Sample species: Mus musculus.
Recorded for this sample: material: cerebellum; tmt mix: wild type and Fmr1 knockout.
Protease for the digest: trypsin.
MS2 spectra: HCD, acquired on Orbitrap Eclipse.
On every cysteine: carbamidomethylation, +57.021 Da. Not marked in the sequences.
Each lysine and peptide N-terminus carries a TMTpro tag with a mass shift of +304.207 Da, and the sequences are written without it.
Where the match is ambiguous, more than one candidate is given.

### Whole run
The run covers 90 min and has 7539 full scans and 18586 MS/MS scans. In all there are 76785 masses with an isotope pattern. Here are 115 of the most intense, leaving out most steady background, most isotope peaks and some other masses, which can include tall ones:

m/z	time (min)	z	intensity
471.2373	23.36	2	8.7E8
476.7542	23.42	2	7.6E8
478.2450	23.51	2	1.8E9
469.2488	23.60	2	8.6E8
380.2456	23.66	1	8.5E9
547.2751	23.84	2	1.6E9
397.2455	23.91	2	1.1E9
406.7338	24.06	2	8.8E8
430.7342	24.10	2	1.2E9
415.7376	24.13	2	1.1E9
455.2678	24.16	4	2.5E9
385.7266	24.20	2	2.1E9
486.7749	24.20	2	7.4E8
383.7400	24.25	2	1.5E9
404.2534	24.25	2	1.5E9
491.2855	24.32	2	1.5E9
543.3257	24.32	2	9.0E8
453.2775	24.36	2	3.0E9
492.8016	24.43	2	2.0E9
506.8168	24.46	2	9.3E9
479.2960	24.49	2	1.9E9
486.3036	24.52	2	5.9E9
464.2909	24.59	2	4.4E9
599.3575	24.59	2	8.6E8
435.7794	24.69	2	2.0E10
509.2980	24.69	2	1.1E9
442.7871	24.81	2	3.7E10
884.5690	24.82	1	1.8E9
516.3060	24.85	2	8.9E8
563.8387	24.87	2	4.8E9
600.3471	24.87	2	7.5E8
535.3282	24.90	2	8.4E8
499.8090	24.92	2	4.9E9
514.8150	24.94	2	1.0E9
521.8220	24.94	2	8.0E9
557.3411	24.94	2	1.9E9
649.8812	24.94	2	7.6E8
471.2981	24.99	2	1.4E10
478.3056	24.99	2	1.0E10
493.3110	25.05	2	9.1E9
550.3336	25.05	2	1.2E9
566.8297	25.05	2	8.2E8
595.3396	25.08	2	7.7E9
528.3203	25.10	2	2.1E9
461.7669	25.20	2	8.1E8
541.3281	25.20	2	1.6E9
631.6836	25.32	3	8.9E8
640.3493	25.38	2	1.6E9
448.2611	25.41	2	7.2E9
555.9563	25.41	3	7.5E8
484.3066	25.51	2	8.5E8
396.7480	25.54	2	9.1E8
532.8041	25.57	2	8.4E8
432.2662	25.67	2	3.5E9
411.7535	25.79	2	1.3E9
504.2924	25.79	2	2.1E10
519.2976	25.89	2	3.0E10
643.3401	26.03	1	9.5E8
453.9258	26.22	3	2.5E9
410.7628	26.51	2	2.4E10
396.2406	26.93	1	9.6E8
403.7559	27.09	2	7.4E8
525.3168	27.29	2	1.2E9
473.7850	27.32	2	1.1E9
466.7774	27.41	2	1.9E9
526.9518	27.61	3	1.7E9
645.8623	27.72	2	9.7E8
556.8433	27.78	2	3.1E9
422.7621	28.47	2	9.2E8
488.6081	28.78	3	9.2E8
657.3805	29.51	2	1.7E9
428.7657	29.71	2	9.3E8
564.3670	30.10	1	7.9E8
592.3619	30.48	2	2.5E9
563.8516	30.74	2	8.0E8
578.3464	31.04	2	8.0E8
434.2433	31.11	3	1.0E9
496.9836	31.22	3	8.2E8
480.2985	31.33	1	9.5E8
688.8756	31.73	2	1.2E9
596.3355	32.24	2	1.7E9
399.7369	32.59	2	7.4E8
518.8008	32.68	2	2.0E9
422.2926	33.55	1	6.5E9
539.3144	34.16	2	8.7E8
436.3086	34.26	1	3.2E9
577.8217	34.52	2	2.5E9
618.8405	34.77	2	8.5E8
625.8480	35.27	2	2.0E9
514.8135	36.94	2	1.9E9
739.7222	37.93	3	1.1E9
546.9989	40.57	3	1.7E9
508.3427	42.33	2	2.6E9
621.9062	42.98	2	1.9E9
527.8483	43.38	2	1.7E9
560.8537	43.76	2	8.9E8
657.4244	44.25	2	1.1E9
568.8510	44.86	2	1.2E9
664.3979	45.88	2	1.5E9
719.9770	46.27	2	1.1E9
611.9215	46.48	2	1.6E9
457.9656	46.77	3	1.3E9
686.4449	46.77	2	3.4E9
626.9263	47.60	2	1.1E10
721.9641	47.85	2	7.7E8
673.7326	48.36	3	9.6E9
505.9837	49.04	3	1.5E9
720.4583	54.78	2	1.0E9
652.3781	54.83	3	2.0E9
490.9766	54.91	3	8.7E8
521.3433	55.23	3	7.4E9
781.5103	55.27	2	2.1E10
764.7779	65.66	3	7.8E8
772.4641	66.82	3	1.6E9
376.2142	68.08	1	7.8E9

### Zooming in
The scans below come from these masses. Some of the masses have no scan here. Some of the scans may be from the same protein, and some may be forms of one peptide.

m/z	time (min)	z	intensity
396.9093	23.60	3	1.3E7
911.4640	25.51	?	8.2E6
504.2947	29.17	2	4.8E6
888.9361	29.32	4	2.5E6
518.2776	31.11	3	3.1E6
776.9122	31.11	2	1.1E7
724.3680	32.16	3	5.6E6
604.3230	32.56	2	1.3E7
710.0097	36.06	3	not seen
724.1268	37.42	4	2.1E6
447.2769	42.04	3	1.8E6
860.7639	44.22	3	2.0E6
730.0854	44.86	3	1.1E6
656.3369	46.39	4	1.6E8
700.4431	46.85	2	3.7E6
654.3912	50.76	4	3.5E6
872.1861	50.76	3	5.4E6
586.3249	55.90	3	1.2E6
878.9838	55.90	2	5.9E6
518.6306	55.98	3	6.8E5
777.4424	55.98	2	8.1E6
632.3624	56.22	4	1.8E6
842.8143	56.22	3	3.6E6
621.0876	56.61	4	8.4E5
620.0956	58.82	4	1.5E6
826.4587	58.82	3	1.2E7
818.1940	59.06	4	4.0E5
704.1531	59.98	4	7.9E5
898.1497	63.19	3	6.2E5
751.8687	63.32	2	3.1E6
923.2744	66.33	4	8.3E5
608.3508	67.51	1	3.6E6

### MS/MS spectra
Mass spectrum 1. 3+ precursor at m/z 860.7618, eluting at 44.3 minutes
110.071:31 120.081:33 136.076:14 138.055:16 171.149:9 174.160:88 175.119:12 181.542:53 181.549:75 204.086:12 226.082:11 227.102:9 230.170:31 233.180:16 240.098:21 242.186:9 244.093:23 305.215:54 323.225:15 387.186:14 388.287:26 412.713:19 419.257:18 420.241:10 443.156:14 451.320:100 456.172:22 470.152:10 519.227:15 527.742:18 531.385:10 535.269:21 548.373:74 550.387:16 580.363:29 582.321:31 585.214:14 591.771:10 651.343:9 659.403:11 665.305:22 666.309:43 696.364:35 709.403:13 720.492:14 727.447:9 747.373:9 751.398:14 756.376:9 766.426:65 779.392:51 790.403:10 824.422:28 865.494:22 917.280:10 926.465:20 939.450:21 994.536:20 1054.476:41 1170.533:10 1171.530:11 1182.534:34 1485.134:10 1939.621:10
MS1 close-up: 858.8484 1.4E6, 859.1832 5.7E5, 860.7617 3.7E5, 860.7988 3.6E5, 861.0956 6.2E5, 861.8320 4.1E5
Peak identities:
m/z 120.081: F immonium
m/z 136.076: Y immonium
m/z 305.215: tag ion
m/z 387.186: int SAVE
m/z 419.257: b1
m/z 451.320: y1
m/z 580.363: y2
m/z 582.321: b2
m/z 696.364: b3
m/z 709.403: y3
m/z 766.426: y4
m/z 824.422: b4
m/z 865.494: y5
m/z 939.450: b5
m/z 994.536: y6
m/z 1054.476: b6
m/z 1182.534: b7
Sequences that fit:
1. NYNQDDQFSAVEVGEEK - high, 99%
From: Zinc finger FYVE domain-containing protein (Zfyve9, A2A8R0)

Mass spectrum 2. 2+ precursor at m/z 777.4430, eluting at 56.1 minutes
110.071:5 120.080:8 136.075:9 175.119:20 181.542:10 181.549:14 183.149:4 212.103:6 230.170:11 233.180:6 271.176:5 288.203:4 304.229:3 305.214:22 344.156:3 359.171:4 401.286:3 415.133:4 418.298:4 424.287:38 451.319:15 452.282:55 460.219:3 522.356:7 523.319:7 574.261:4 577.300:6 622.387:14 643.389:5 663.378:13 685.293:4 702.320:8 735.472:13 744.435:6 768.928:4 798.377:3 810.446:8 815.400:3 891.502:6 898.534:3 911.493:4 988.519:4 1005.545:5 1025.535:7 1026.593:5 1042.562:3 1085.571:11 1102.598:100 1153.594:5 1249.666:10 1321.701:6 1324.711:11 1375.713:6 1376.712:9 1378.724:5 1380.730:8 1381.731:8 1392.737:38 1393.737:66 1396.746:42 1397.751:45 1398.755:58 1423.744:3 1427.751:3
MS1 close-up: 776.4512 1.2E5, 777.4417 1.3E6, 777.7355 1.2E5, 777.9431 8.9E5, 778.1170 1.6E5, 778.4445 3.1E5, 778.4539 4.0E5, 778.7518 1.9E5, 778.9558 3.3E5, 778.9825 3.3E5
Peak identities:
m/z 120.080: F immonium
m/z 175.119: y1
m/z 271.176: y2-NH3
m/z 288.203: y2
m/z 305.214: tag ion
m/z 344.156: int TNQ
m/z 359.171: int PNF
m/z 401.286: y3
m/z 424.287: a1
m/z 452.282: b1
m/z 460.219: int PNFT
m/z 574.261: int PNFTN
m/z 643.389: y5
m/z 663.378: b3
m/z 702.320: int PNFTNQ
m/z 744.435: y6
m/z 768.928: precursor-NH3(2+)
m/z 810.446: b4
m/z 891.502: y7
m/z 911.493: b5
m/z 988.519: y8-NH3
m/z 1005.545: y8
m/z 1025.535: b6
m/z 1085.571: y9-NH3
m/z 1102.598: y9
m/z 1153.594: b7
Sequences that fit:
1. FPNFTNQLLR - high, 99%
From: Trafficking protein particle complex subunit 11 (Trappc11, B2RXC1)

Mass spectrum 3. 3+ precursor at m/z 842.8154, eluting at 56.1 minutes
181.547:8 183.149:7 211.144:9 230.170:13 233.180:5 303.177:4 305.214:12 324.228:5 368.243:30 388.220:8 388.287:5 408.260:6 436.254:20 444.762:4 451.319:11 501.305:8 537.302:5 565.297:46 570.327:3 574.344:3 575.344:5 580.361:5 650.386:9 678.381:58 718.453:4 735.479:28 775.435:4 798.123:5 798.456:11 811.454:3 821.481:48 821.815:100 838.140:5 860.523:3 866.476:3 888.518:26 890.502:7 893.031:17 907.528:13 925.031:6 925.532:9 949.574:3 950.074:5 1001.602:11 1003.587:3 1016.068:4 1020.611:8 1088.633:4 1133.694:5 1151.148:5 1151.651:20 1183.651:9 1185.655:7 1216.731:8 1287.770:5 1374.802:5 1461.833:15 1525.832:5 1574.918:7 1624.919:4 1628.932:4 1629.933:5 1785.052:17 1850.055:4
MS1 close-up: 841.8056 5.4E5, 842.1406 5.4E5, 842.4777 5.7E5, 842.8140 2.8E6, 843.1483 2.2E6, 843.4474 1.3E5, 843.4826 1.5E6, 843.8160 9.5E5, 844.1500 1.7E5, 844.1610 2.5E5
Peak identities:
m/z 183.149: int LP-CO
m/z 211.144: int LP
m/z 305.214: tag ion
m/z 324.228: int LPI
m/z 368.243: y3(2+)
m/z 408.260: a1
m/z 436.254: b1
m/z 451.319: y1
m/z 537.302: a2
m/z 565.297: b2
m/z 650.386: a3
m/z 678.381: b3
m/z 718.453: y3-NH3
m/z 735.479: y3
m/z 775.435: b4
m/z 811.454: y12-NH3(2+)
m/z 821.481: precursor-CH4SO(3+)
m/z 821.815: precursor-CH4SO(3+) isotope
m/z 860.523: a5
m/z 888.518: b5
m/z 890.502: y5-NH3
m/z 893.031: y14-CH4SO(2+)
m/z 907.528: y5
m/z 925.031: y14(2+)
m/z 925.532: y14(2+) isotope
m/z 1001.602: b6
m/z 1003.587: y6-NH3
m/z 1020.611: y6
m/z 1088.633: b7
m/z 1133.694: y7
m/z 1216.731: y8-CH4SO
m/z 1287.770: y9-CH4SO
m/z 1374.802: y10-CH4SO
m/z 1461.833: y11-CH4SO
m/z 1525.832: y11
m/z 1574.918: y12-CH4SO
m/z 1785.052: y14-CH4SO
Sequences that fit:
1. MELPIISSAM[Oxidation]LIGDQRK - high, 99%
From: Long-chain-fatty-acid--CoA ligase ACSBG1 (Acsbg1, Q99PU5)

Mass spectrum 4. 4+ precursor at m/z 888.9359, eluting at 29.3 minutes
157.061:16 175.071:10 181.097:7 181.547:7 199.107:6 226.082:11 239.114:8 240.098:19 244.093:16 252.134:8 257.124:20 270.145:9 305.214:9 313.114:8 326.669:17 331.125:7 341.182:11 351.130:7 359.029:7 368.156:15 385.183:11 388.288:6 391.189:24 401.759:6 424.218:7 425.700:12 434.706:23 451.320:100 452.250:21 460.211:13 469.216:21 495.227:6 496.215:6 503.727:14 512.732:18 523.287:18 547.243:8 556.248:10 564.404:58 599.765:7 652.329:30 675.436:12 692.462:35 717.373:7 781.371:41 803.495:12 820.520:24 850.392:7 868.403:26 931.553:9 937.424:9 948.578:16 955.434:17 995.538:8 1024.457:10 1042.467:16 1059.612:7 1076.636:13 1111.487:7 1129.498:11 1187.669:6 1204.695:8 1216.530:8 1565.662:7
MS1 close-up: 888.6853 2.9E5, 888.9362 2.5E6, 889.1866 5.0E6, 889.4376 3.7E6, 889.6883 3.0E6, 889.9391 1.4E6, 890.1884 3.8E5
Peak identities:
m/z 157.061: int SS-H2O
m/z 175.071: int SS
m/z 181.097: int PT-H2O
m/z 199.107: int PT
m/z 252.134: int PTA-H2O
m/z 257.124: int QQ
m/z 270.145: int PTA
m/z 305.214: tag ion
m/z 341.182: int PTAA
m/z 385.183: int QQQ
m/z 451.320: y1
m/z 452.250: b1
m/z 523.287: b2
m/z 564.404: y2
m/z 652.329: b3
m/z 675.436: y3-NH3
m/z 692.462: y3
m/z 717.373: b4-CH4SO
m/z 781.371: b4
m/z 803.495: y4-NH3
m/z 820.520: y4
m/z 850.392: b5-H2O
m/z 868.403: b5
m/z 931.553: y5-NH3
m/z 937.424: b6-H2O
m/z 948.578: y5
m/z 955.434: b6
m/z 1024.457: b7-H2O
m/z 1042.467: b7
m/z 1059.612: y6-NH3
m/z 1076.636: y6
m/z 1111.487: b8-H2O
m/z 1129.498: b8
m/z 1187.669: y7-NH3
m/z 1204.695: y7
m/z 1216.530: b9
Sequences that fit:
1. M[Oxidation]AEESSSSSSSSSPTAATSQQQQQQQLK - high, 99%
From: Cullin-4B (Cul4b, A2A432)

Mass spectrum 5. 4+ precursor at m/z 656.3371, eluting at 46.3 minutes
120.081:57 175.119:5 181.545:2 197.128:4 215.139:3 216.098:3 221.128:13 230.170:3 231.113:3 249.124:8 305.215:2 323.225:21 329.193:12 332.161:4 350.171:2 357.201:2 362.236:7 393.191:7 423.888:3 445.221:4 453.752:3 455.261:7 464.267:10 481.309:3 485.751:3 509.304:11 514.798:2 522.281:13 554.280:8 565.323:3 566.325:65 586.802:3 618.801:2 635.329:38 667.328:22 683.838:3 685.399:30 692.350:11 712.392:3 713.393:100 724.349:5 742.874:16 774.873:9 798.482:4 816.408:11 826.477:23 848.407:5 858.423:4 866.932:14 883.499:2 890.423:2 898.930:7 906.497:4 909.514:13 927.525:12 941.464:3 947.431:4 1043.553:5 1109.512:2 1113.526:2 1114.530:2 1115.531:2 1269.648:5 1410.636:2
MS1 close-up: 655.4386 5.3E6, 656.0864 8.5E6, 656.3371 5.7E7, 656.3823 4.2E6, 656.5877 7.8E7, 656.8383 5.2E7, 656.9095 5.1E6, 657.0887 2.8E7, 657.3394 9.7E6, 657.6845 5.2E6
Peak identities: no assignments
Sequences that fit: unassigned

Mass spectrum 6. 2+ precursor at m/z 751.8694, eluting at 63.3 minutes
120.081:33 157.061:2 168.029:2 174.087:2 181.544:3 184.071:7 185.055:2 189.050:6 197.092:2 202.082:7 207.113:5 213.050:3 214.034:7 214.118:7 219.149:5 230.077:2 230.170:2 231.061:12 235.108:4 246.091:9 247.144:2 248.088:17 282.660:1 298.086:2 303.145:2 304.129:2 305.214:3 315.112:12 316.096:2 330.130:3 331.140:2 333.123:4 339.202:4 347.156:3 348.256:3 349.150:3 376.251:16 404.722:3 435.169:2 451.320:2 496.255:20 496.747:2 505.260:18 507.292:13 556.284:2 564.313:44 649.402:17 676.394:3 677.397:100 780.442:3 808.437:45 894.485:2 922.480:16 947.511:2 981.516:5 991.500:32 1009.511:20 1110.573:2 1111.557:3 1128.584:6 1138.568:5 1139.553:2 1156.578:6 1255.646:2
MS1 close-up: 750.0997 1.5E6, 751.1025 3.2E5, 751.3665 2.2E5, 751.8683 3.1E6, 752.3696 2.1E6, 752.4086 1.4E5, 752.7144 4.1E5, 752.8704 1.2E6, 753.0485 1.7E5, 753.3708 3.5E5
Peak identities:
m/z 120.081: F immonium
m/z 174.087: int NS-CO
m/z 184.071: int NS-H2O
m/z 202.082: int NS
m/z 207.113: int SF-CO
m/z 214.118: int VN
m/z 219.149: int FV-CO
m/z 230.077: y2-H2O
m/z 231.061: y2-NH3
m/z 235.108: int SF
m/z 246.091: int MN
m/z 247.144: int FV
m/z 248.088: y2
m/z 305.214: tag ion
m/z 315.112: int MNS-H2O
m/z 330.130: y3-NH3
m/z 331.140: int NSF-H2O
m/z 333.123: int MNS
m/z 347.156: y3
m/z 348.256: a1
m/z 349.150: int NSF
m/z 376.251: b1
m/z 507.292: b2
m/z 564.313: b3
m/z 649.402: a4
m/z 677.397: b4
m/z 780.442: a5
m/z 808.437: b5
m/z 894.485: a6
m/z 922.480: b6
m/z 981.516: a7
m/z 991.500: b7-H2O
m/z 1009.511: b7
m/z 1128.584: a8
m/z 1138.568: b8-H2O
m/z 1139.553: b8-NH3
m/z 1156.578: b8
m/z 1255.646: b9
Sequences that fit:
1. AMGIMNSFVND - high, 99%
From: Histone H2B type 1-C/E/G (H2bc4, Q6ZWY9) (or a close relative)

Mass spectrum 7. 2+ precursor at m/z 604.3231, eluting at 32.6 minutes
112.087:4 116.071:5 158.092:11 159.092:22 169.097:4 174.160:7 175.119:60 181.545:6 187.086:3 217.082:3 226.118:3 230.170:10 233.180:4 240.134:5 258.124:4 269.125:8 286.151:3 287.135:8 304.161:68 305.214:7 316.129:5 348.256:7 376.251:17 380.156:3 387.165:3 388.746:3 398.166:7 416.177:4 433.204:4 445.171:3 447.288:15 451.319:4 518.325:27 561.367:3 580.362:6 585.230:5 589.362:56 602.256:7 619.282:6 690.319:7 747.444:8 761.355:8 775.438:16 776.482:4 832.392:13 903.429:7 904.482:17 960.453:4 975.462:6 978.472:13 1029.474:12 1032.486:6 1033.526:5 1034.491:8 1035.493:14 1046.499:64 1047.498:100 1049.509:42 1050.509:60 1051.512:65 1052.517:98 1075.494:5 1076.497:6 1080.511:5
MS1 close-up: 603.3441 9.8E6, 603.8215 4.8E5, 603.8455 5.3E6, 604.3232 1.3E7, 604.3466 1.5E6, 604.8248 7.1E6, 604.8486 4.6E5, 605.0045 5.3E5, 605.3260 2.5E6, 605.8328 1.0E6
Peak identities:
m/z 112.087: R-NH3 immonium
m/z 158.092: y1-NH3
m/z 159.092: W immonium
m/z 175.119: y1
m/z 286.151: y2-H2O
m/z 287.135: y2-NH3
m/z 304.161: y2
m/z 305.214: tag ion
m/z 348.256: a1
m/z 376.251: b1
m/z 387.165: int AWE
m/z 416.177: y3-NH3
m/z 433.204: y3
m/z 445.171: int WEE
m/z 447.288: b2
m/z 518.325: b3
m/z 561.367: a4
m/z 589.362: b4
m/z 602.256: y4-NH3
m/z 619.282: y4
m/z 690.319: y5
m/z 747.444: a5
m/z 761.355: y6
m/z 775.438: b5
m/z 832.392: y7
m/z 904.482: b6
m/z 1033.526: b7
Sequences that fit:
1. AAAAWEER - high, 99%
From: Spectrin beta chain (Sptbn4, Q8VIE5)

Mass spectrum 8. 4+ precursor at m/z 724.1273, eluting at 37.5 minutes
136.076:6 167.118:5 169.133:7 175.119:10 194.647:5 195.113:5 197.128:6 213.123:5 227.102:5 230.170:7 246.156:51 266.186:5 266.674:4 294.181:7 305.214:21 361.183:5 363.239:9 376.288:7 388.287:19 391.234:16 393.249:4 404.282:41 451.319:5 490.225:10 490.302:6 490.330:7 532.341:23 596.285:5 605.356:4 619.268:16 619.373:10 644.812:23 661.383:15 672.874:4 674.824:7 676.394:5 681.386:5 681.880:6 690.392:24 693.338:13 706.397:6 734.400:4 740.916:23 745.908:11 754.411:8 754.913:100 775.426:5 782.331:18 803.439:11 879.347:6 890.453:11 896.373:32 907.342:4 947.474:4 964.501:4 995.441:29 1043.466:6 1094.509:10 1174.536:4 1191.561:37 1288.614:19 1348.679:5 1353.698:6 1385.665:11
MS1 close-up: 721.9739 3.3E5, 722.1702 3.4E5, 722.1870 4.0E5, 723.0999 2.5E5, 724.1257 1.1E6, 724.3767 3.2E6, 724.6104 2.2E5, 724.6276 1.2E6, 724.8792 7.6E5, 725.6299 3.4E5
Peak identities:
m/z 136.076: Y immonium
m/z 167.118: int PP-CO
m/z 169.133: int PV-CO
m/z 175.119: y1
m/z 195.113: int PP
m/z 197.128: int PV
m/z 227.102: int EP
m/z 246.156: y2
m/z 294.181: int PPV
m/z 305.214: tag ion
m/z 361.183: y3
m/z 376.288: a1
m/z 391.234: int PPPV
m/z 393.249: int PPVV
m/z 404.282: b1
m/z 490.225: y4
m/z 490.302: int PPPVV
m/z 490.330: int GK
m/z 532.341: b2
m/z 596.285: y10(2+)
m/z 605.356: int DGK
m/z 619.268: y5
m/z 619.373: int GKE
m/z 644.812: y11(2+)
m/z 661.383: b3
m/z 681.386: b7-H2O(2+)
m/z 681.880: b7-NH3(2+)
m/z 690.392: b7(2+)
m/z 693.338: y12(2+)
m/z 734.400: int DGKE
m/z 745.908: b8-H2O(2+)
m/z 754.913: b8(2+)
m/z 775.426: b4
m/z 782.331: y6
m/z 803.439: b9(2+)
m/z 879.347: y7-NH3
m/z 890.453: b5
m/z 896.373: y7
m/z 947.474: b6
m/z 995.441: y8
m/z 1094.509: y9
m/z 1174.536: y10-NH3
m/z 1191.561: y10
m/z 1288.614: y11
m/z 1385.665: y12
Sequences that fit:
1. VQENDGKEPPPVVNYEEDAR - high, 99%
From: Tyrosine-protein kinase Fer (Fer, P70451)

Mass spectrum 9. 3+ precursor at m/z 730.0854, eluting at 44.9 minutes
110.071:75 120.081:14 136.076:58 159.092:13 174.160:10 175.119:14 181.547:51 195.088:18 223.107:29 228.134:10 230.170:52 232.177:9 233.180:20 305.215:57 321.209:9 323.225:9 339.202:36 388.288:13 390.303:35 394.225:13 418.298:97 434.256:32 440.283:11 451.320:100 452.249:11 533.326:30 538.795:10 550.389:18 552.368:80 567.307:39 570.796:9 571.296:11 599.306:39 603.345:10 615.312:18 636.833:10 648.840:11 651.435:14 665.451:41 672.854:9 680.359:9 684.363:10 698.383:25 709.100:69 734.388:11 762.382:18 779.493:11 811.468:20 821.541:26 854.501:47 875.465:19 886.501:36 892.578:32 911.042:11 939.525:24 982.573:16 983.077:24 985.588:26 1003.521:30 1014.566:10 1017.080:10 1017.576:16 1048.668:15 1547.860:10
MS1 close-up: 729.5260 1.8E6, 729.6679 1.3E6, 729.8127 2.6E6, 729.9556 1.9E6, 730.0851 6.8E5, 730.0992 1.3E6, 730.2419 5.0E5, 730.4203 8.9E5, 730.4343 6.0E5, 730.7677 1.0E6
Peak identities:
m/z 110.071: H immonium
m/z 120.081: F immonium
m/z 136.076: Y immonium
m/z 228.134: int GVA
m/z 305.215: tag ion
m/z 451.320: y1
m/z 452.249: b1
m/z 552.368: y2
m/z 570.796: b6(2+)
m/z 571.296: b6(2+) isotope
m/z 599.306: b7(2+)
m/z 615.312: b2
m/z 648.840: b8(2+)
m/z 665.451: y3
m/z 684.363: b9(2+)
m/z 698.383: b3-CH4SO
m/z 734.388: a3
m/z 762.382: b3
m/z 811.468: b4-CH4SO
m/z 821.541: y5
m/z 875.465: b4
m/z 892.578: y6
m/z 939.525: b5-CH4SO
m/z 1003.521: b5
m/z 1048.668: y8
Sequences that fit:
1. M[Oxidation]YFIQHGVAGVITK - high, 99%
From: Potassium/sodium hyperpolarization-activated cyclic nucleotide-gated channel 1 (Hcn1, O88704)

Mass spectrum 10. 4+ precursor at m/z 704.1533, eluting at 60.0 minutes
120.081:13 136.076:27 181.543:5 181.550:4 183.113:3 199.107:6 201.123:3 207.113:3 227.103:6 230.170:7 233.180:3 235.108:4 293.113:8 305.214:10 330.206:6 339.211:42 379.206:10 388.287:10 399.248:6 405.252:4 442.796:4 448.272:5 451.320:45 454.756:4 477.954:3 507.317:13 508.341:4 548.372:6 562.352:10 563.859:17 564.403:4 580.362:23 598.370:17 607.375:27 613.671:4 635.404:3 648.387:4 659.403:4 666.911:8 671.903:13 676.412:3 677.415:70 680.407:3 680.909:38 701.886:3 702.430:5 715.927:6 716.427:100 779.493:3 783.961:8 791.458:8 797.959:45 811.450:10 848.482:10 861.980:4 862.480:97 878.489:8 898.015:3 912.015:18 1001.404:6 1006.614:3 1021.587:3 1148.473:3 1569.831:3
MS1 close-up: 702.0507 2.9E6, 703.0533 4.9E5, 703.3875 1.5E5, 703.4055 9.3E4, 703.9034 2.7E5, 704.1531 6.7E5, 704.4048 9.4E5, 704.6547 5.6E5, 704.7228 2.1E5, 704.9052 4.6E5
Peak identities:
m/z 120.081: F immonium
m/z 136.076: Y immonium
m/z 183.113: int IS-H2O
m/z 199.107: int PE-CO
m/z 201.123: int IS
m/z 207.113: int SF-CO
m/z 227.103: int PE
m/z 235.108: int SF
m/z 293.113: int YE
m/z 305.214: tag ion
m/z 330.206: y3-H2O(2+)
m/z 339.211: y3(2+)
m/z 442.796: b2(2+)
m/z 451.320: y1
m/z 507.317: b3(2+)
m/z 562.352: y2-H2O
m/z 563.859: b4(2+)
m/z 580.362: y2
m/z 598.370: b5-H2O(2+)
m/z 607.375: b5(2+)
m/z 659.403: y3-H2O
m/z 671.903: b6-H2O(2+)
m/z 677.415: y3
m/z 680.909: b6(2+)
m/z 716.427: b7(2+)
m/z 791.458: y4
m/z 797.959: b8(2+)
m/z 862.480: b9(2+)
m/z 878.489: y5
m/z 912.015: b10(2+)
Sequences that fit:
1. FKEISFAYEVLSNPEK - high, 99%
From: DnaJ homolog subfamily A member 2 (Dnaja2, Q9QYJ0)

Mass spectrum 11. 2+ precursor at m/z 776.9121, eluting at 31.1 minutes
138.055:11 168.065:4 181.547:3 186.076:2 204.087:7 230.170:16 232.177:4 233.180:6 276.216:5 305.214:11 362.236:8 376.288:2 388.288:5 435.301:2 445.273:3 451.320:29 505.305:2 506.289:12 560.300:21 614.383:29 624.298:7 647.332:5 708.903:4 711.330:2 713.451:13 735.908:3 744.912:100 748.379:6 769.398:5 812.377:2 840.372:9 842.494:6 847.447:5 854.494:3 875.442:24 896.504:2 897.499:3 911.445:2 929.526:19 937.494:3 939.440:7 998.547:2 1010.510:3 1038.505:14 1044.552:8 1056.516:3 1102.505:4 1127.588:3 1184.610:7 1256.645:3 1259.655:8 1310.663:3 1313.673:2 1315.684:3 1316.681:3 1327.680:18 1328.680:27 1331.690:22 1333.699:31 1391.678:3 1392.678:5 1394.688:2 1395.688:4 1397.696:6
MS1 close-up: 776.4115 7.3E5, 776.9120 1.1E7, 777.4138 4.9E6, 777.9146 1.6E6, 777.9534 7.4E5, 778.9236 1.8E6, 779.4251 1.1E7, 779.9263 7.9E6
Peak identities:
m/z 305.214: tag ion
m/z 362.236: b1
m/z 445.273: b2-CH4SO
m/z 451.320: y1
m/z 560.300: b3-CH4SO
m/z 614.383: y2
m/z 624.298: b3
m/z 647.332: b4-CH4SO
m/z 711.330: b4
m/z 713.451: y3
m/z 744.912: precursor-CH4SO(2+)
m/z 812.377: a5
m/z 840.372: b5
m/z 842.494: y4
m/z 875.442: b6-CH4SO
m/z 911.445: a6
m/z 929.526: y5
m/z 939.440: b6
m/z 1038.505: b7-CH4SO
m/z 1044.552: y6
m/z 1102.505: b7
m/z 1127.588: y7-CH4SO
Sequences that fit:
1. GM[Oxidation]DSEVYK - high, 99%
From: Potassium/sodium hyperpolarization-activated cyclic nucleotide-gated channel 1 (Hcn1, O88704)

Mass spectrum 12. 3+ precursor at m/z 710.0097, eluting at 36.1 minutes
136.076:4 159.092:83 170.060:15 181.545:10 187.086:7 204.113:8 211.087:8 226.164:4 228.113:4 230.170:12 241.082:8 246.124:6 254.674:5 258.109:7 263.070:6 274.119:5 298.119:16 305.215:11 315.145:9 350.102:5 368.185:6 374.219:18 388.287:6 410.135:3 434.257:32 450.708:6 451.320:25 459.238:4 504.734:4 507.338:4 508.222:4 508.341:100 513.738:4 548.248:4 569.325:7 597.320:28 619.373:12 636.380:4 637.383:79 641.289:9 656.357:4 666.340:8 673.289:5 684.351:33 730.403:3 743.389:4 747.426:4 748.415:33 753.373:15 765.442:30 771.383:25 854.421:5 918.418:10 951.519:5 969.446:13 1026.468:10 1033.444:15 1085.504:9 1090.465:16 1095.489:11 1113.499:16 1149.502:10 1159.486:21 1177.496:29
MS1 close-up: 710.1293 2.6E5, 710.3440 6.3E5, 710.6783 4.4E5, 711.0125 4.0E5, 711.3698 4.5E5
Peak identities:
m/z 136.076: Y immonium
m/z 159.092: W immonium
m/z 226.164: y1(2+)
m/z 246.124: int SW-CO
m/z 254.674: y2(2+)
m/z 258.109: int QE
m/z 263.070: int M[Oxidation]D
m/z 274.119: int SW
m/z 305.215: tag ion
m/z 315.145: int WQ
m/z 350.102: int SM[Oxidation]D
m/z 374.219: y4-H2O(2+)
m/z 434.257: b1
m/z 451.320: y1
m/z 508.341: y2
m/z 569.325: a2
m/z 597.320: b2
m/z 619.373: y3-H2O
m/z 637.383: y3
m/z 656.357: a3
m/z 666.340: b3-H2O
m/z 684.351: b3
m/z 743.389: a4
m/z 747.426: y4-H2O
m/z 748.415: y4-NH3
m/z 753.373: b4-H2O
m/z 765.442: y4
m/z 771.383: b4
m/z 854.421: b5-CH4SO
m/z 918.418: b5
m/z 951.519: y5
m/z 969.446: b6-CH4SO
m/z 1026.468: b7-CH4SO
m/z 1033.444: b6
m/z 1090.465: b7
m/z 1113.499: b8-CH4SO
m/z 1149.502: a8
m/z 1159.486: b8-H2O
m/z 1177.496: b8
Sequences that fit:
1. EYSSM[Oxidation]DGSWQEGK - high, 99%
From: Sphingosine-1-phosphate lyase 1 (Sgpl1, Q8R0X7)

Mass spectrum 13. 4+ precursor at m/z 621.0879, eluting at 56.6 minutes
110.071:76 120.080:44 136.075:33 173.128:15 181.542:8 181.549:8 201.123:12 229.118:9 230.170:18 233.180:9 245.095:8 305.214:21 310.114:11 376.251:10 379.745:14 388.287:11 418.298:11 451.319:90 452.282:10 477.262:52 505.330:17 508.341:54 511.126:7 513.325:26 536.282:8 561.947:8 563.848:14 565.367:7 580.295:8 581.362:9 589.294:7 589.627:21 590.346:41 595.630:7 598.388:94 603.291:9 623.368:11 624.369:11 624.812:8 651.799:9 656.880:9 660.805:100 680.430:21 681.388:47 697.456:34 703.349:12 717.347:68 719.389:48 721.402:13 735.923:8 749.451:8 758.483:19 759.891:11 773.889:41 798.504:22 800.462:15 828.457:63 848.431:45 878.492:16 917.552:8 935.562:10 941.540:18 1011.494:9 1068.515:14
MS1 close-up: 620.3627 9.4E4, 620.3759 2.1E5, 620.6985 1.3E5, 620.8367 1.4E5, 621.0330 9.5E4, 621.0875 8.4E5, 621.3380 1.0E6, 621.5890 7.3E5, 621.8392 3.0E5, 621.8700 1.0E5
Peak identities:
m/z 110.071: H immonium
m/z 120.080: F immonium
m/z 136.075: Y immonium
m/z 173.128: int TV-CO
m/z 201.123: int TV
m/z 229.118: int DL
m/z 305.214: tag ion
m/z 310.114: int GHD
m/z 451.319: y1
m/z 477.262: b2
m/z 561.947: b12(3+)
m/z 590.346: b3
m/z 595.630: b13(3+)
m/z 598.388: y2
m/z 603.291: b8(2+)
m/z 651.799: b9-H2O(2+)
m/z 660.805: b9(2+)
m/z 680.430: y3-NH3
m/z 697.456: y3
m/z 717.347: b10(2+)
m/z 719.389: b4
m/z 735.923: y10(2+)
m/z 773.889: b11(2+)
m/z 798.504: y4
m/z 848.431: b5
m/z 917.552: y5-H2O
m/z 935.562: y5
m/z 1011.494: b6
m/z 1068.515: b7
Sequences that fit:
1. GDLEEYGHDLLHTVFK - high, 99%
From: Nicotinamide phosphoribosyltransferase (Nampt, Q99KQ4)

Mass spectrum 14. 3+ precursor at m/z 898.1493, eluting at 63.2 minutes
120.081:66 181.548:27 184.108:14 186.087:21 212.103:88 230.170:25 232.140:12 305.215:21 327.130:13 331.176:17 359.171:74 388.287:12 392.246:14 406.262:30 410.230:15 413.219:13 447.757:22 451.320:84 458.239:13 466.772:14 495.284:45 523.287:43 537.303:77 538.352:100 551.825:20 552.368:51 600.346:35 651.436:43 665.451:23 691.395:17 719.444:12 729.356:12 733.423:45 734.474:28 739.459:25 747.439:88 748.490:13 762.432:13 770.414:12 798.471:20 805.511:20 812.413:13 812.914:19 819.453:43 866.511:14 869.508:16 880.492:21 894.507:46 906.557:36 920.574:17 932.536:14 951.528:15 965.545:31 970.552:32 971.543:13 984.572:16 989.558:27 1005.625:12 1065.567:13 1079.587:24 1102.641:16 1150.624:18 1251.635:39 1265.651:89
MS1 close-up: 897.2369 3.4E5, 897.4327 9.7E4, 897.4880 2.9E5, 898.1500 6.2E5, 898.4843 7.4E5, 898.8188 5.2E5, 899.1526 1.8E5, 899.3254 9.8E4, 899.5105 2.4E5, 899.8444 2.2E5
Peak identities:
m/z 120.081: F immonium
m/z 184.108: int PN-CO
m/z 186.087: int AN
m/z 212.103: int PN
m/z 305.215: tag ion
m/z 327.130: int DPN
m/z 359.171: int PNF
m/z 406.262: b1
m/z 451.320: y1
m/z 458.239: int PNFV
m/z 537.303: b2
m/z 538.352: y2
m/z 651.436: y3
m/z 719.444: a4
m/z 734.474: y4-CH4SO
m/z 747.439: b4
m/z 798.471: y4
m/z 805.511: y5-CH4SO
m/z 866.511: a5
m/z 869.508: y5
m/z 894.507: b5
m/z 906.557: y6-CH4SO
m/z 965.545: b6
m/z 970.552: y6
m/z 1005.625: y7-CH4SO
m/z 1079.587: b7
m/z 1150.624: b8
m/z 1265.651: b9
Sequences that fit:
1. TMPLFANADPNFVTAM[Oxidation]LSK - high, 99%
From: Potassium/sodium hyperpolarization-activated cyclic nucleotide-gated channel 1 (Hcn1, O88704)

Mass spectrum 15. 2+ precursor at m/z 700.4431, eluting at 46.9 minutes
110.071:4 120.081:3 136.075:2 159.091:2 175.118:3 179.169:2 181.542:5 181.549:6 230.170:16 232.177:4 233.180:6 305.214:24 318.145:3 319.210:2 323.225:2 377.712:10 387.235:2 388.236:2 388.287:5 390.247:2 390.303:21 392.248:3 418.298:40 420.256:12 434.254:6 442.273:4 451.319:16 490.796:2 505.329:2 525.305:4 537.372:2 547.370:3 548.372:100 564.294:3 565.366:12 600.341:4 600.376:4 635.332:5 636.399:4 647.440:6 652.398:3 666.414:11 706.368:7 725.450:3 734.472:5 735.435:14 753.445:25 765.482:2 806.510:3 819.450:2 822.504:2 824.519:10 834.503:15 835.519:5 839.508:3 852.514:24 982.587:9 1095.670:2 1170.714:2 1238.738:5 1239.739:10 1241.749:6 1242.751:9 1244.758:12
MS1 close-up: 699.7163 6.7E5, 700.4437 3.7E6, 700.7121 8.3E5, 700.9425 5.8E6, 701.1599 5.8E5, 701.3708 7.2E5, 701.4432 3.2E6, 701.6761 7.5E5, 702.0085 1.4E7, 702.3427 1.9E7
Peak identities:
m/z 120.081: F immonium
m/z 305.214: tag ion
m/z 390.303: a1
m/z 418.298: b1
m/z 451.319: y1
m/z 537.372: a2
m/z 548.372: y2
m/z 565.366: b2
m/z 647.440: y3
m/z 666.414: b3
m/z 725.450: a4
m/z 734.472: y4
m/z 735.435: b4-H2O
m/z 753.445: b4
m/z 824.519: a5
m/z 834.503: b5-H2O
m/z 835.519: y5
m/z 852.514: b5
m/z 982.587: y6
Sequences that fit:
1. IFTSVPK - high, 99%
From: BolA-like protein 3 (Bola3, Q8CEI1)

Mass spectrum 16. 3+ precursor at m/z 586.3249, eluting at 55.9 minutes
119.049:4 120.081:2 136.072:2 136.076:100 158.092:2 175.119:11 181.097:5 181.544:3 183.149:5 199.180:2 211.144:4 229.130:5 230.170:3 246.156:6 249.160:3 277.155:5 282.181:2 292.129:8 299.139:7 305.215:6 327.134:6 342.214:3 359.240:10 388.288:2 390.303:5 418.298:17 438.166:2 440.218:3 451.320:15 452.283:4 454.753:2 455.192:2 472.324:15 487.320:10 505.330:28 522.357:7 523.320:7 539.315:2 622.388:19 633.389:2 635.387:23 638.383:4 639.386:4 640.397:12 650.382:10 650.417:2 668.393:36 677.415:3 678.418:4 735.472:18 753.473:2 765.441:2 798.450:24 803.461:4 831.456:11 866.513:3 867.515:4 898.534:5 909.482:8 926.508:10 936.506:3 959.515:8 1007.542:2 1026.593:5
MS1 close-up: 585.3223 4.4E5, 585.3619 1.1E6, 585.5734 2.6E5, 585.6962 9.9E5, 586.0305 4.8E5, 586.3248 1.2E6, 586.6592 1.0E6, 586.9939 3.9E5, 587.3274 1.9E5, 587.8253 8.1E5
Peak identities:
m/z 136.076: Y immonium
m/z 158.092: y1-NH3
m/z 175.119: y1
m/z 229.130: y2-NH3
m/z 246.156: y2
m/z 249.160: int YL-CO
m/z 277.155: int YL
m/z 292.129: int YQ
m/z 299.139: int YY-CO
m/z 305.215: tag ion
m/z 327.134: int YY
m/z 342.214: y3-NH3
m/z 359.240: y3
m/z 390.303: a1
m/z 418.298: b1
m/z 440.218: int YYL
m/z 455.192: int YYQ
m/z 472.324: y4
m/z 487.320: b2-H2O
m/z 505.330: b2
m/z 635.387: y5
m/z 640.397: a3
m/z 650.382: b3-H2O
m/z 668.393: b3
m/z 798.450: y6
m/z 803.461: a4
m/z 831.456: b4
m/z 909.482: y7-NH3
m/z 926.508: y7
m/z 959.515: b5
Sequences that fit:
1. ISYYQYYLIAR - high, 99%
From: Long-chain-fatty-acid--CoA ligase ACSBG1 (Acsbg1, Q99PU5)

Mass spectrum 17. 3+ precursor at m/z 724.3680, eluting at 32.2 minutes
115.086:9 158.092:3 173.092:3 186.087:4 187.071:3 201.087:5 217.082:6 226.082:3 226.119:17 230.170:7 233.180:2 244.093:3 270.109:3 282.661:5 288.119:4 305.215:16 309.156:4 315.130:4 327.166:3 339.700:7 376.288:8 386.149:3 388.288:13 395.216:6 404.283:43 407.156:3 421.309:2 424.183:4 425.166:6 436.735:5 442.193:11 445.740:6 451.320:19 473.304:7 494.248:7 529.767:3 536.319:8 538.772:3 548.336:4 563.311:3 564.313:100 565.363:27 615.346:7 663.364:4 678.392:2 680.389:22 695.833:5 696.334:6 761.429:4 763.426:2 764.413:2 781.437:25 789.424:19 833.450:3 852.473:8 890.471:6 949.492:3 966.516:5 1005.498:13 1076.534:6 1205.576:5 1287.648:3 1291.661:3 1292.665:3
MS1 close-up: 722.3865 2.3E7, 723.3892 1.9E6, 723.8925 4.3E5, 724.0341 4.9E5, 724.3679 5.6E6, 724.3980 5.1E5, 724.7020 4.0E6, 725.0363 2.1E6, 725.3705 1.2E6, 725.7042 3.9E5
Peak identities:
m/z 158.092: int NA-CO
m/z 173.092: int AT
m/z 186.087: int NA
m/z 187.071: int DA
m/z 201.087: int AE
m/z 217.082: int TD
m/z 226.082: int EN-H2O
m/z 226.119: int PQ
m/z 244.093: int EN
m/z 270.109: int TDA-H2O
m/z 288.119: int TDA
m/z 305.215: tag ion
m/z 309.156: int PQT-H2O
m/z 315.130: int AEN
m/z 327.166: int PQT
m/z 376.288: a1
m/z 386.149: int CPQ
m/z 404.283: b1
m/z 442.193: int PQTD
m/z 451.320: y1
m/z 536.319: a2
m/z 548.336: y2-NH3
m/z 564.313: b2
m/z 565.363: y2
m/z 663.364: y3-NH3
m/z 680.389: y3
m/z 761.429: a4
m/z 763.426: y4-H2O
m/z 764.413: y4-NH3
m/z 781.437: y4
m/z 789.424: b4
m/z 852.473: y5
m/z 890.471: b5
m/z 949.492: y6-NH3
m/z 966.516: y6
m/z 1005.498: b6
m/z 1076.534: b7
m/z 1205.576: b8
Sequences that fit:
1. VCPQTDAENATDNK - high, 99%
From: Kinesin-like protein KIF21A (Kif21a, Q9QXL2)

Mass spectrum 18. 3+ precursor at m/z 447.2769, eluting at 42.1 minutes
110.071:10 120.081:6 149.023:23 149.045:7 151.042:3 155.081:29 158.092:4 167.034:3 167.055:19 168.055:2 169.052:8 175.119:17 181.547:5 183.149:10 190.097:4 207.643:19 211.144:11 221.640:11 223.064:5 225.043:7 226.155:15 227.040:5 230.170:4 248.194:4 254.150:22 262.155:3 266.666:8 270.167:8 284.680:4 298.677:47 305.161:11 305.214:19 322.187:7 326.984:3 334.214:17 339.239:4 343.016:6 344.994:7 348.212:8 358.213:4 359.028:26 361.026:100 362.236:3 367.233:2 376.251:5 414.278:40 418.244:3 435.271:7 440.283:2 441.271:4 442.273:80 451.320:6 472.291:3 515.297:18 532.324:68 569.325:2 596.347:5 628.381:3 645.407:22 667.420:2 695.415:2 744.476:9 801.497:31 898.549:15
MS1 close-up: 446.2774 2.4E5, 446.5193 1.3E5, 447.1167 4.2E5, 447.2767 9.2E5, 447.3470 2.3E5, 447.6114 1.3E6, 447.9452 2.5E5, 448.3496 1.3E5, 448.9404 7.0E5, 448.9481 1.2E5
Peak identities:
m/z 110.071: H immonium
m/z 120.081: F immonium
m/z 155.081: int PG
m/z 158.092: y1-NH3
m/z 175.119: y1
m/z 183.149: int LP-CO
m/z 211.144: int LP
m/z 221.640: b1(2+)
m/z 254.150: int PGV
m/z 266.666: y4(2+)
m/z 270.167: b2(2+)
m/z 298.677: b3(2+)
m/z 305.161: y2-NH3
m/z 305.214: tag ion
m/z 322.187: y2
m/z 348.212: b4(2+)
m/z 358.213: int PLF
m/z 367.233: int PGVL
m/z 414.278: a1
m/z 418.244: y3-NH3
m/z 435.271: y3
m/z 441.271: precursor-H2O(3+)
m/z 442.273: b1
m/z 515.297: y4-NH3
m/z 532.324: y4
m/z 596.347: b3
m/z 628.381: y5-NH3
m/z 645.407: y5
m/z 667.420: a4
m/z 695.415: b4
m/z 744.476: y6
m/z 801.497: y7
m/z 898.549: y8
Sequences that fit:
1. HPGVLPLFR - high, 99%
From: Signal-induced proliferation-associated 1-like protein 3 (Sipa1l3, G3X9J0)

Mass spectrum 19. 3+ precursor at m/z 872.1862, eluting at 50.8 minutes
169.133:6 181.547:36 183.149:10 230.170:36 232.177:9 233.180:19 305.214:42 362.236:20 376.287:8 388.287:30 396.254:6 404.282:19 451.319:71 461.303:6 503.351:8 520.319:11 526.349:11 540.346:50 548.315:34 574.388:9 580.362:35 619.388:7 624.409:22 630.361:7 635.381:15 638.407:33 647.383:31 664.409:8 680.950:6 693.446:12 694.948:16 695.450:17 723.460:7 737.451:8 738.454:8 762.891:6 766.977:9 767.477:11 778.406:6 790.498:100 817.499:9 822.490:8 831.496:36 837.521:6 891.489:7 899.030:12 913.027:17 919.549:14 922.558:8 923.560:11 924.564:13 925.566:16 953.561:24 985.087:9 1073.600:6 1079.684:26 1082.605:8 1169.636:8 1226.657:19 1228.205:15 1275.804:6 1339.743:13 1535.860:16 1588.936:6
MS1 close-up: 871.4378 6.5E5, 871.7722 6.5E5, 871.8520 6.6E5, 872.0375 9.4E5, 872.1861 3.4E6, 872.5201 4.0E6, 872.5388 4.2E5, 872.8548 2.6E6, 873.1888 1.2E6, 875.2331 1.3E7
Peak identities:
m/z 305.214: tag ion
m/z 362.236: b1
m/z 451.319: y1
m/z 520.319: a2
m/z 540.346: b4(2+)
m/z 548.315: b2
m/z 580.362: y2
m/z 619.388: a3
m/z 638.407: b6(2+)
m/z 647.383: b3
m/z 693.446: y3
m/z 694.948: b7(2+)
m/z 695.450: b7(2+) isotope
m/z 723.460: b8(2+)
m/z 766.977: b9(2+)
m/z 767.477: b9(2+) isotope
m/z 790.498: y4
m/z 822.490: b10-H2O(2+)
m/z 831.496: b10(2+)
m/z 913.027: b11(2+)
m/z 953.561: y5
m/z 1079.684: b4
m/z 1082.605: y6
m/z 1169.636: y7
m/z 1226.657: y8
m/z 1275.804: b6
m/z 1339.743: y9
m/z 1535.860: y11
Sequences that fit:
1. GWVKPVIGSEYPLEK - high, 99%
From: Quinone oxidoreductase (Cryz, P47199)

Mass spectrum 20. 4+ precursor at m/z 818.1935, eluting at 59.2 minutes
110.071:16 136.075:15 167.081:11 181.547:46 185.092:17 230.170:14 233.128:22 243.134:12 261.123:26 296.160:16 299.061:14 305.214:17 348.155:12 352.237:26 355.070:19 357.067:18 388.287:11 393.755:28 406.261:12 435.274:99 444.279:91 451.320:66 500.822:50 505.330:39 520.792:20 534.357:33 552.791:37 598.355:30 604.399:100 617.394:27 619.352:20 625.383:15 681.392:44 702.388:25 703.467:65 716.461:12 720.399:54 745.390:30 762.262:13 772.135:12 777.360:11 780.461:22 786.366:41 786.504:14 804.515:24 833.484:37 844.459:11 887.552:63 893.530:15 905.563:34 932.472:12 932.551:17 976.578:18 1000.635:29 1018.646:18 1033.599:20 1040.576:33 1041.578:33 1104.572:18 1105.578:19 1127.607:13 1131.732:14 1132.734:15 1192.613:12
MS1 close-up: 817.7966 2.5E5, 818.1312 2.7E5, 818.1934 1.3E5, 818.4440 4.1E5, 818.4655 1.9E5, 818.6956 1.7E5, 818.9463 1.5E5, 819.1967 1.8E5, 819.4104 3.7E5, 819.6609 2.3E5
Peak identities:
m/z 110.071: H immonium
m/z 305.214: tag ion
m/z 451.320: y1
m/z 619.352: b3
m/z 625.383: y3
m/z 702.388: b4-H2O
m/z 720.399: b4
m/z 833.484: b5
m/z 932.551: b6
m/z 1033.599: b7
Sequences that fit:
1. AGWTIVTPPTPVIPDDHPLWM[Oxidation]SSK - fairly high, 90%
From: Glycine amidinotransferase, mitochondrial (Gatm, Q9D964)
Probably co-isolated: TVVVTTILESPYVM[Oxidation]M[Oxidation]K [z=3] - b2 505.330, y2 598.355, b3 604.399, b4 703.467, y3 745.390, b5 804.515, y4 844.459, b6 905.563, b7 1018.646, y6 1104.572, b8 1131.732

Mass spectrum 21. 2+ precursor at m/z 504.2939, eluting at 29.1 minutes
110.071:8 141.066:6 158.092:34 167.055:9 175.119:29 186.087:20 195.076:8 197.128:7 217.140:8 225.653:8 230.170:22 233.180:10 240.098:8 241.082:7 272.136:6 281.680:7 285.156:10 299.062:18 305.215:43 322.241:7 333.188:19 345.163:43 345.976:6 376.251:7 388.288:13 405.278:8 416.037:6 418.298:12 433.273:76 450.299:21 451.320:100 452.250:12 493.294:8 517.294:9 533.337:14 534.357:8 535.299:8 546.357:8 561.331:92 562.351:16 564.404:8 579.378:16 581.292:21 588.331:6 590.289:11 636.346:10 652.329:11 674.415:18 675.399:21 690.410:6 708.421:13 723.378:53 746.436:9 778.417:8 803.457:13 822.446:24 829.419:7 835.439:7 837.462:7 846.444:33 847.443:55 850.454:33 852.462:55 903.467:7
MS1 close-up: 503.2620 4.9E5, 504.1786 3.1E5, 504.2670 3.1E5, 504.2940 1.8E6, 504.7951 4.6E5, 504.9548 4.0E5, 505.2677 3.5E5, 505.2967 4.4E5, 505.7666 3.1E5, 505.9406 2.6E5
Peak identities:
m/z 158.092: y1-NH3
m/z 175.119: y1
m/z 305.215: tag ion
m/z 333.188: y3
m/z 418.298: b1
m/z 546.357: b3
m/z 590.289: y6
m/z 675.399: b4
m/z 746.436: b5
Sequences that fit:
1. IAGEASR - fairly high, 90%
From: Histone H2B type 1-C/E/G (H2bc4, Q6ZWY9) (or a close relative)

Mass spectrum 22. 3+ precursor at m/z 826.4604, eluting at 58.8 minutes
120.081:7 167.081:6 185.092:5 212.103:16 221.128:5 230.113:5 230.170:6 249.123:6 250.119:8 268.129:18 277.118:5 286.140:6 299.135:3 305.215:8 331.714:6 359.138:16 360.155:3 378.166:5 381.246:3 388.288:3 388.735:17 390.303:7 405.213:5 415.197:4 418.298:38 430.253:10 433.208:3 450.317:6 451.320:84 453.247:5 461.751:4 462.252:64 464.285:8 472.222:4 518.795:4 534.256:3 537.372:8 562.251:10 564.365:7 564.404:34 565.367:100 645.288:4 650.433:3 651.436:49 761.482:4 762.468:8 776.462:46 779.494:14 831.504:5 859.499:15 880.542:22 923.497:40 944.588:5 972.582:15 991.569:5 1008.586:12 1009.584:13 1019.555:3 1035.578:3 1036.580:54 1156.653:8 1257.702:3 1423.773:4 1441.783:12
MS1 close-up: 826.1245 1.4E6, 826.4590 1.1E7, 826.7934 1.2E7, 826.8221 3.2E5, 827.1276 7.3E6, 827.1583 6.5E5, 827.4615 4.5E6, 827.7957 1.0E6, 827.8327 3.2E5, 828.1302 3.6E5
Peak identities:
m/z 120.081: F immonium
m/z 167.081: int PS-H2O
m/z 185.092: int PS
m/z 212.103: int PN
m/z 221.128: int TF-CO
m/z 230.113: int TQ
m/z 249.123: int TF
m/z 268.129: int PST-H2O
m/z 277.118: int FE
m/z 286.140: int PST
m/z 305.215: tag ion
m/z 359.138: int PNM[Oxidation]
m/z 360.155: int TFE-H2O
m/z 378.166: int TFE
m/z 381.246: y4-H2O(2+)
m/z 390.303: a1
m/z 418.298: b1
m/z 433.208: int PSTF
m/z 451.320: y1
m/z 472.222: int PNM[Oxidation]L
m/z 537.372: a2
m/z 562.251: int PSTFE
m/z 564.404: y2
m/z 565.367: b2
m/z 651.436: y3
m/z 761.482: y4-H2O
m/z 762.468: y4-NH3
m/z 776.462: b4
m/z 779.494: y4
m/z 859.499: b5-CH4SO
m/z 880.542: y5
m/z 923.497: b5
m/z 972.582: b6-CH4SO
m/z 991.569: y6-H2O
m/z 1008.586: a6
m/z 1009.584: y6
m/z 1019.555: b6-NH3
m/z 1036.580: b6
m/z 1156.653: y7
m/z 1257.702: y8
m/z 1423.773: y10-H2O
m/z 1441.783: y10
Sequences that fit:
1. LFPNM[Oxidation]LPSTFETQSIK - high, 99%
From: Mitochondrial proton/calcium exchanger protein (Letm1, Q9Z2I0)

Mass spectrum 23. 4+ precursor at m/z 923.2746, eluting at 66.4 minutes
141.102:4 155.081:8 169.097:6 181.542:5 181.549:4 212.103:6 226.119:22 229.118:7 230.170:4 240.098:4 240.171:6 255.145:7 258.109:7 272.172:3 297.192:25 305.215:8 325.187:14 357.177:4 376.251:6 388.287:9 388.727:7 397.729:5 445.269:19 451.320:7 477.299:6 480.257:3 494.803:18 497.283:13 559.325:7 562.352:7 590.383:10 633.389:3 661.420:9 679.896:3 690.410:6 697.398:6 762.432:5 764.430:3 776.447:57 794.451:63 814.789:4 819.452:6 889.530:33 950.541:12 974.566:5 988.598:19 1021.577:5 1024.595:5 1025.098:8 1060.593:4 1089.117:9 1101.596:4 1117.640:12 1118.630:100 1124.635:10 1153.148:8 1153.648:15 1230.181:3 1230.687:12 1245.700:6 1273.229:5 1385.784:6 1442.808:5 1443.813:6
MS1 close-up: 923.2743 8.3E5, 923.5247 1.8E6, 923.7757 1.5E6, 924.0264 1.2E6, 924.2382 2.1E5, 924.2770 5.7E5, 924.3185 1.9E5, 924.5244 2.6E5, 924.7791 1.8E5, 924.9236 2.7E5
Peak identities:
m/z 141.102: int PA-CO
m/z 155.081: int GP
m/z 169.097: int PA
m/z 212.103: int GPG
m/z 226.119: int PQ
m/z 229.118: int DI
m/z 240.098: int EQ-H2O
m/z 255.145: y2-NH3
m/z 258.109: int EQ
m/z 272.172: y2
m/z 305.215: tag ion
m/z 325.187: int GPGI
m/z 357.177: int VEQ
m/z 376.251: b1
m/z 388.727: y7-H2O(2+)
m/z 397.729: y7(2+)
m/z 477.299: b2
m/z 480.257: y4-NH3
m/z 497.283: y4
m/z 562.352: int EK
m/z 590.383: b3
m/z 633.389: int KEA
m/z 661.420: b4
m/z 690.410: int QEK
m/z 697.398: y6
m/z 762.432: int EKEA
m/z 776.447: b5
m/z 794.451: y7
m/z 819.452: int QEKE
m/z 889.530: b6
m/z 950.541: y9
m/z 988.598: b7
m/z 1021.577: y10
m/z 1024.595: b13(2+)
m/z 1025.098: b13(2+) isotope
m/z 1089.117: b14(2+)
m/z 1101.596: y11-NH3
m/z 1117.640: b8
m/z 1118.630: y11
m/z 1124.635: b15(2+)
m/z 1153.148: b16(2+)
m/z 1153.648: b16(2+) isotope
m/z 1230.181: b18(2+)
m/z 1230.687: precursor(3+)
m/z 1245.700: b9
m/z 1385.784: y14
m/z 1442.808: y15
m/z 1443.813: y15 isotope
Sequences that fit:
1. ATLADIVEQLQEKEAGPGIPAGVPSLPQPR - high, 99%
From: Spectrin beta chain (Sptbn4, Q8VIE5)

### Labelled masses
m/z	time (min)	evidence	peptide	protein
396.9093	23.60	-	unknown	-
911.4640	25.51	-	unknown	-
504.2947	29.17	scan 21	IAGEASR	H2bc4 (or a close relative)
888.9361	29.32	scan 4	M[Oxidation]AEESSSSSSSSSPTAATSQQQQQQQLK	Cul4b
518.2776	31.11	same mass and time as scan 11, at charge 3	GM[Oxidation]DSEVYK	Hcn1
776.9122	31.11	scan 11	GM[Oxidation]DSEVYK	Hcn1
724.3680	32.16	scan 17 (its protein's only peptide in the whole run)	VCPQTDAENATDNK	Kif21a (rests on one peptide)
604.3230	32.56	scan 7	AAAAWEER	Sptbn4
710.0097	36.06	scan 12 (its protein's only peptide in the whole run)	EYSSM[Oxidation]DGSWQEGK	Sgpl1 (rests on one peptide)
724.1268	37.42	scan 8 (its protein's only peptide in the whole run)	VQENDGKEPPPVVNYEEDAR	Fer (rests on one peptide)
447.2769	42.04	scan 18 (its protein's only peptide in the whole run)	HPGVLPLFR	Sipa1l3 (rests on one peptide)
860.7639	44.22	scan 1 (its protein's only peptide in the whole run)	NYNQDDQFSAVEVGEEK	Zfyve9 (rests on one peptide)
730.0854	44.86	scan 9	M[Oxidation]YFIQHGVAGVITK	Hcn1
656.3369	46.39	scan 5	unknown	-
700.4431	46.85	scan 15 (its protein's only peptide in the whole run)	IFTSVPK	Bola3 (rests on one peptide)
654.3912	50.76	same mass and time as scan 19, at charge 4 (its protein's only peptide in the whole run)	GWVKPVIGSEYPLEK	Cryz (rests on one peptide)
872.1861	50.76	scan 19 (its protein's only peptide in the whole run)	GWVKPVIGSEYPLEK	Cryz (rests on one peptide)
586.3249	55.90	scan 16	ISYYQYYLIAR	Acsbg1
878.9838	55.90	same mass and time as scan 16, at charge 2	ISYYQYYLIAR	Acsbg1
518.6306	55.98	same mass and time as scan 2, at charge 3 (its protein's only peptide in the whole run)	FPNFTNQLLR	Trappc11 (rests on one peptide)
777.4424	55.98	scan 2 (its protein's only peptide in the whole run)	FPNFTNQLLR	Trappc11 (rests on one peptide)
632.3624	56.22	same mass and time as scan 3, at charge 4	MELPIISSAM[Oxidation]LIGDQRK	Acsbg1
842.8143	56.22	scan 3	MELPIISSAM[Oxidation]LIGDQRK	Acsbg1
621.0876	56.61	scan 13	GDLEEYGHDLLHTVFK	Nampt
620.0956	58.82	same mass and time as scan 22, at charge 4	LFPNM[Oxidation]LPSTFETQSIK	Letm1
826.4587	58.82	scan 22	LFPNM[Oxidation]LPSTFETQSIK	Letm1
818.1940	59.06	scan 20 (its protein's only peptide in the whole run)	AGWTIVTPPTPVIPDDHPLWM[Oxidation]SSK	Gatm (rests on one peptide)
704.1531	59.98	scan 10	FKEISFAYEVLSNPEK	Dnaja2
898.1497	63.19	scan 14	TMPLFANADPNFVTAM[Oxidation]LSK	Hcn1
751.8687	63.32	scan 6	AMGIMNSFVND	H2bc4 (or a close relative)
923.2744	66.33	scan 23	ATLADIVEQLQEKEAGPGIPAGVPSLPQPR	Sptbn4
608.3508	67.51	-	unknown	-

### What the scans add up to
- Scans 3 and 16: 2 peptides of Long-chain-fatty-acid--CoA ligase ACSBG1 (Acsbg1, Q99PU5). These scans cover residues 130-140 and 586-602 of its 721 residues.
- Scans 6 and 21: 2 peptides of Histone H2B type 1-C/E/G (H2bc4, Q6ZWY9). These scans cover residues 59-69 and 74-80 of its 126 residues. Each could also come from a close relative.
- Scans 7 and 23: 2 peptides of Spectrin beta chain (Sptbn4, Q8VIE5). These scans cover residues 2092-2099 and 2317-2346 of its 2561 residues.
- Scans 9, 11 and 14: 3 peptides of Potassium/sodium hyperpolarization-activated cyclic nucleotide-gated channel 1 (Hcn1, O88704). These scans cover residues 231-238, 461-479 and 501-514 of its 910 residues.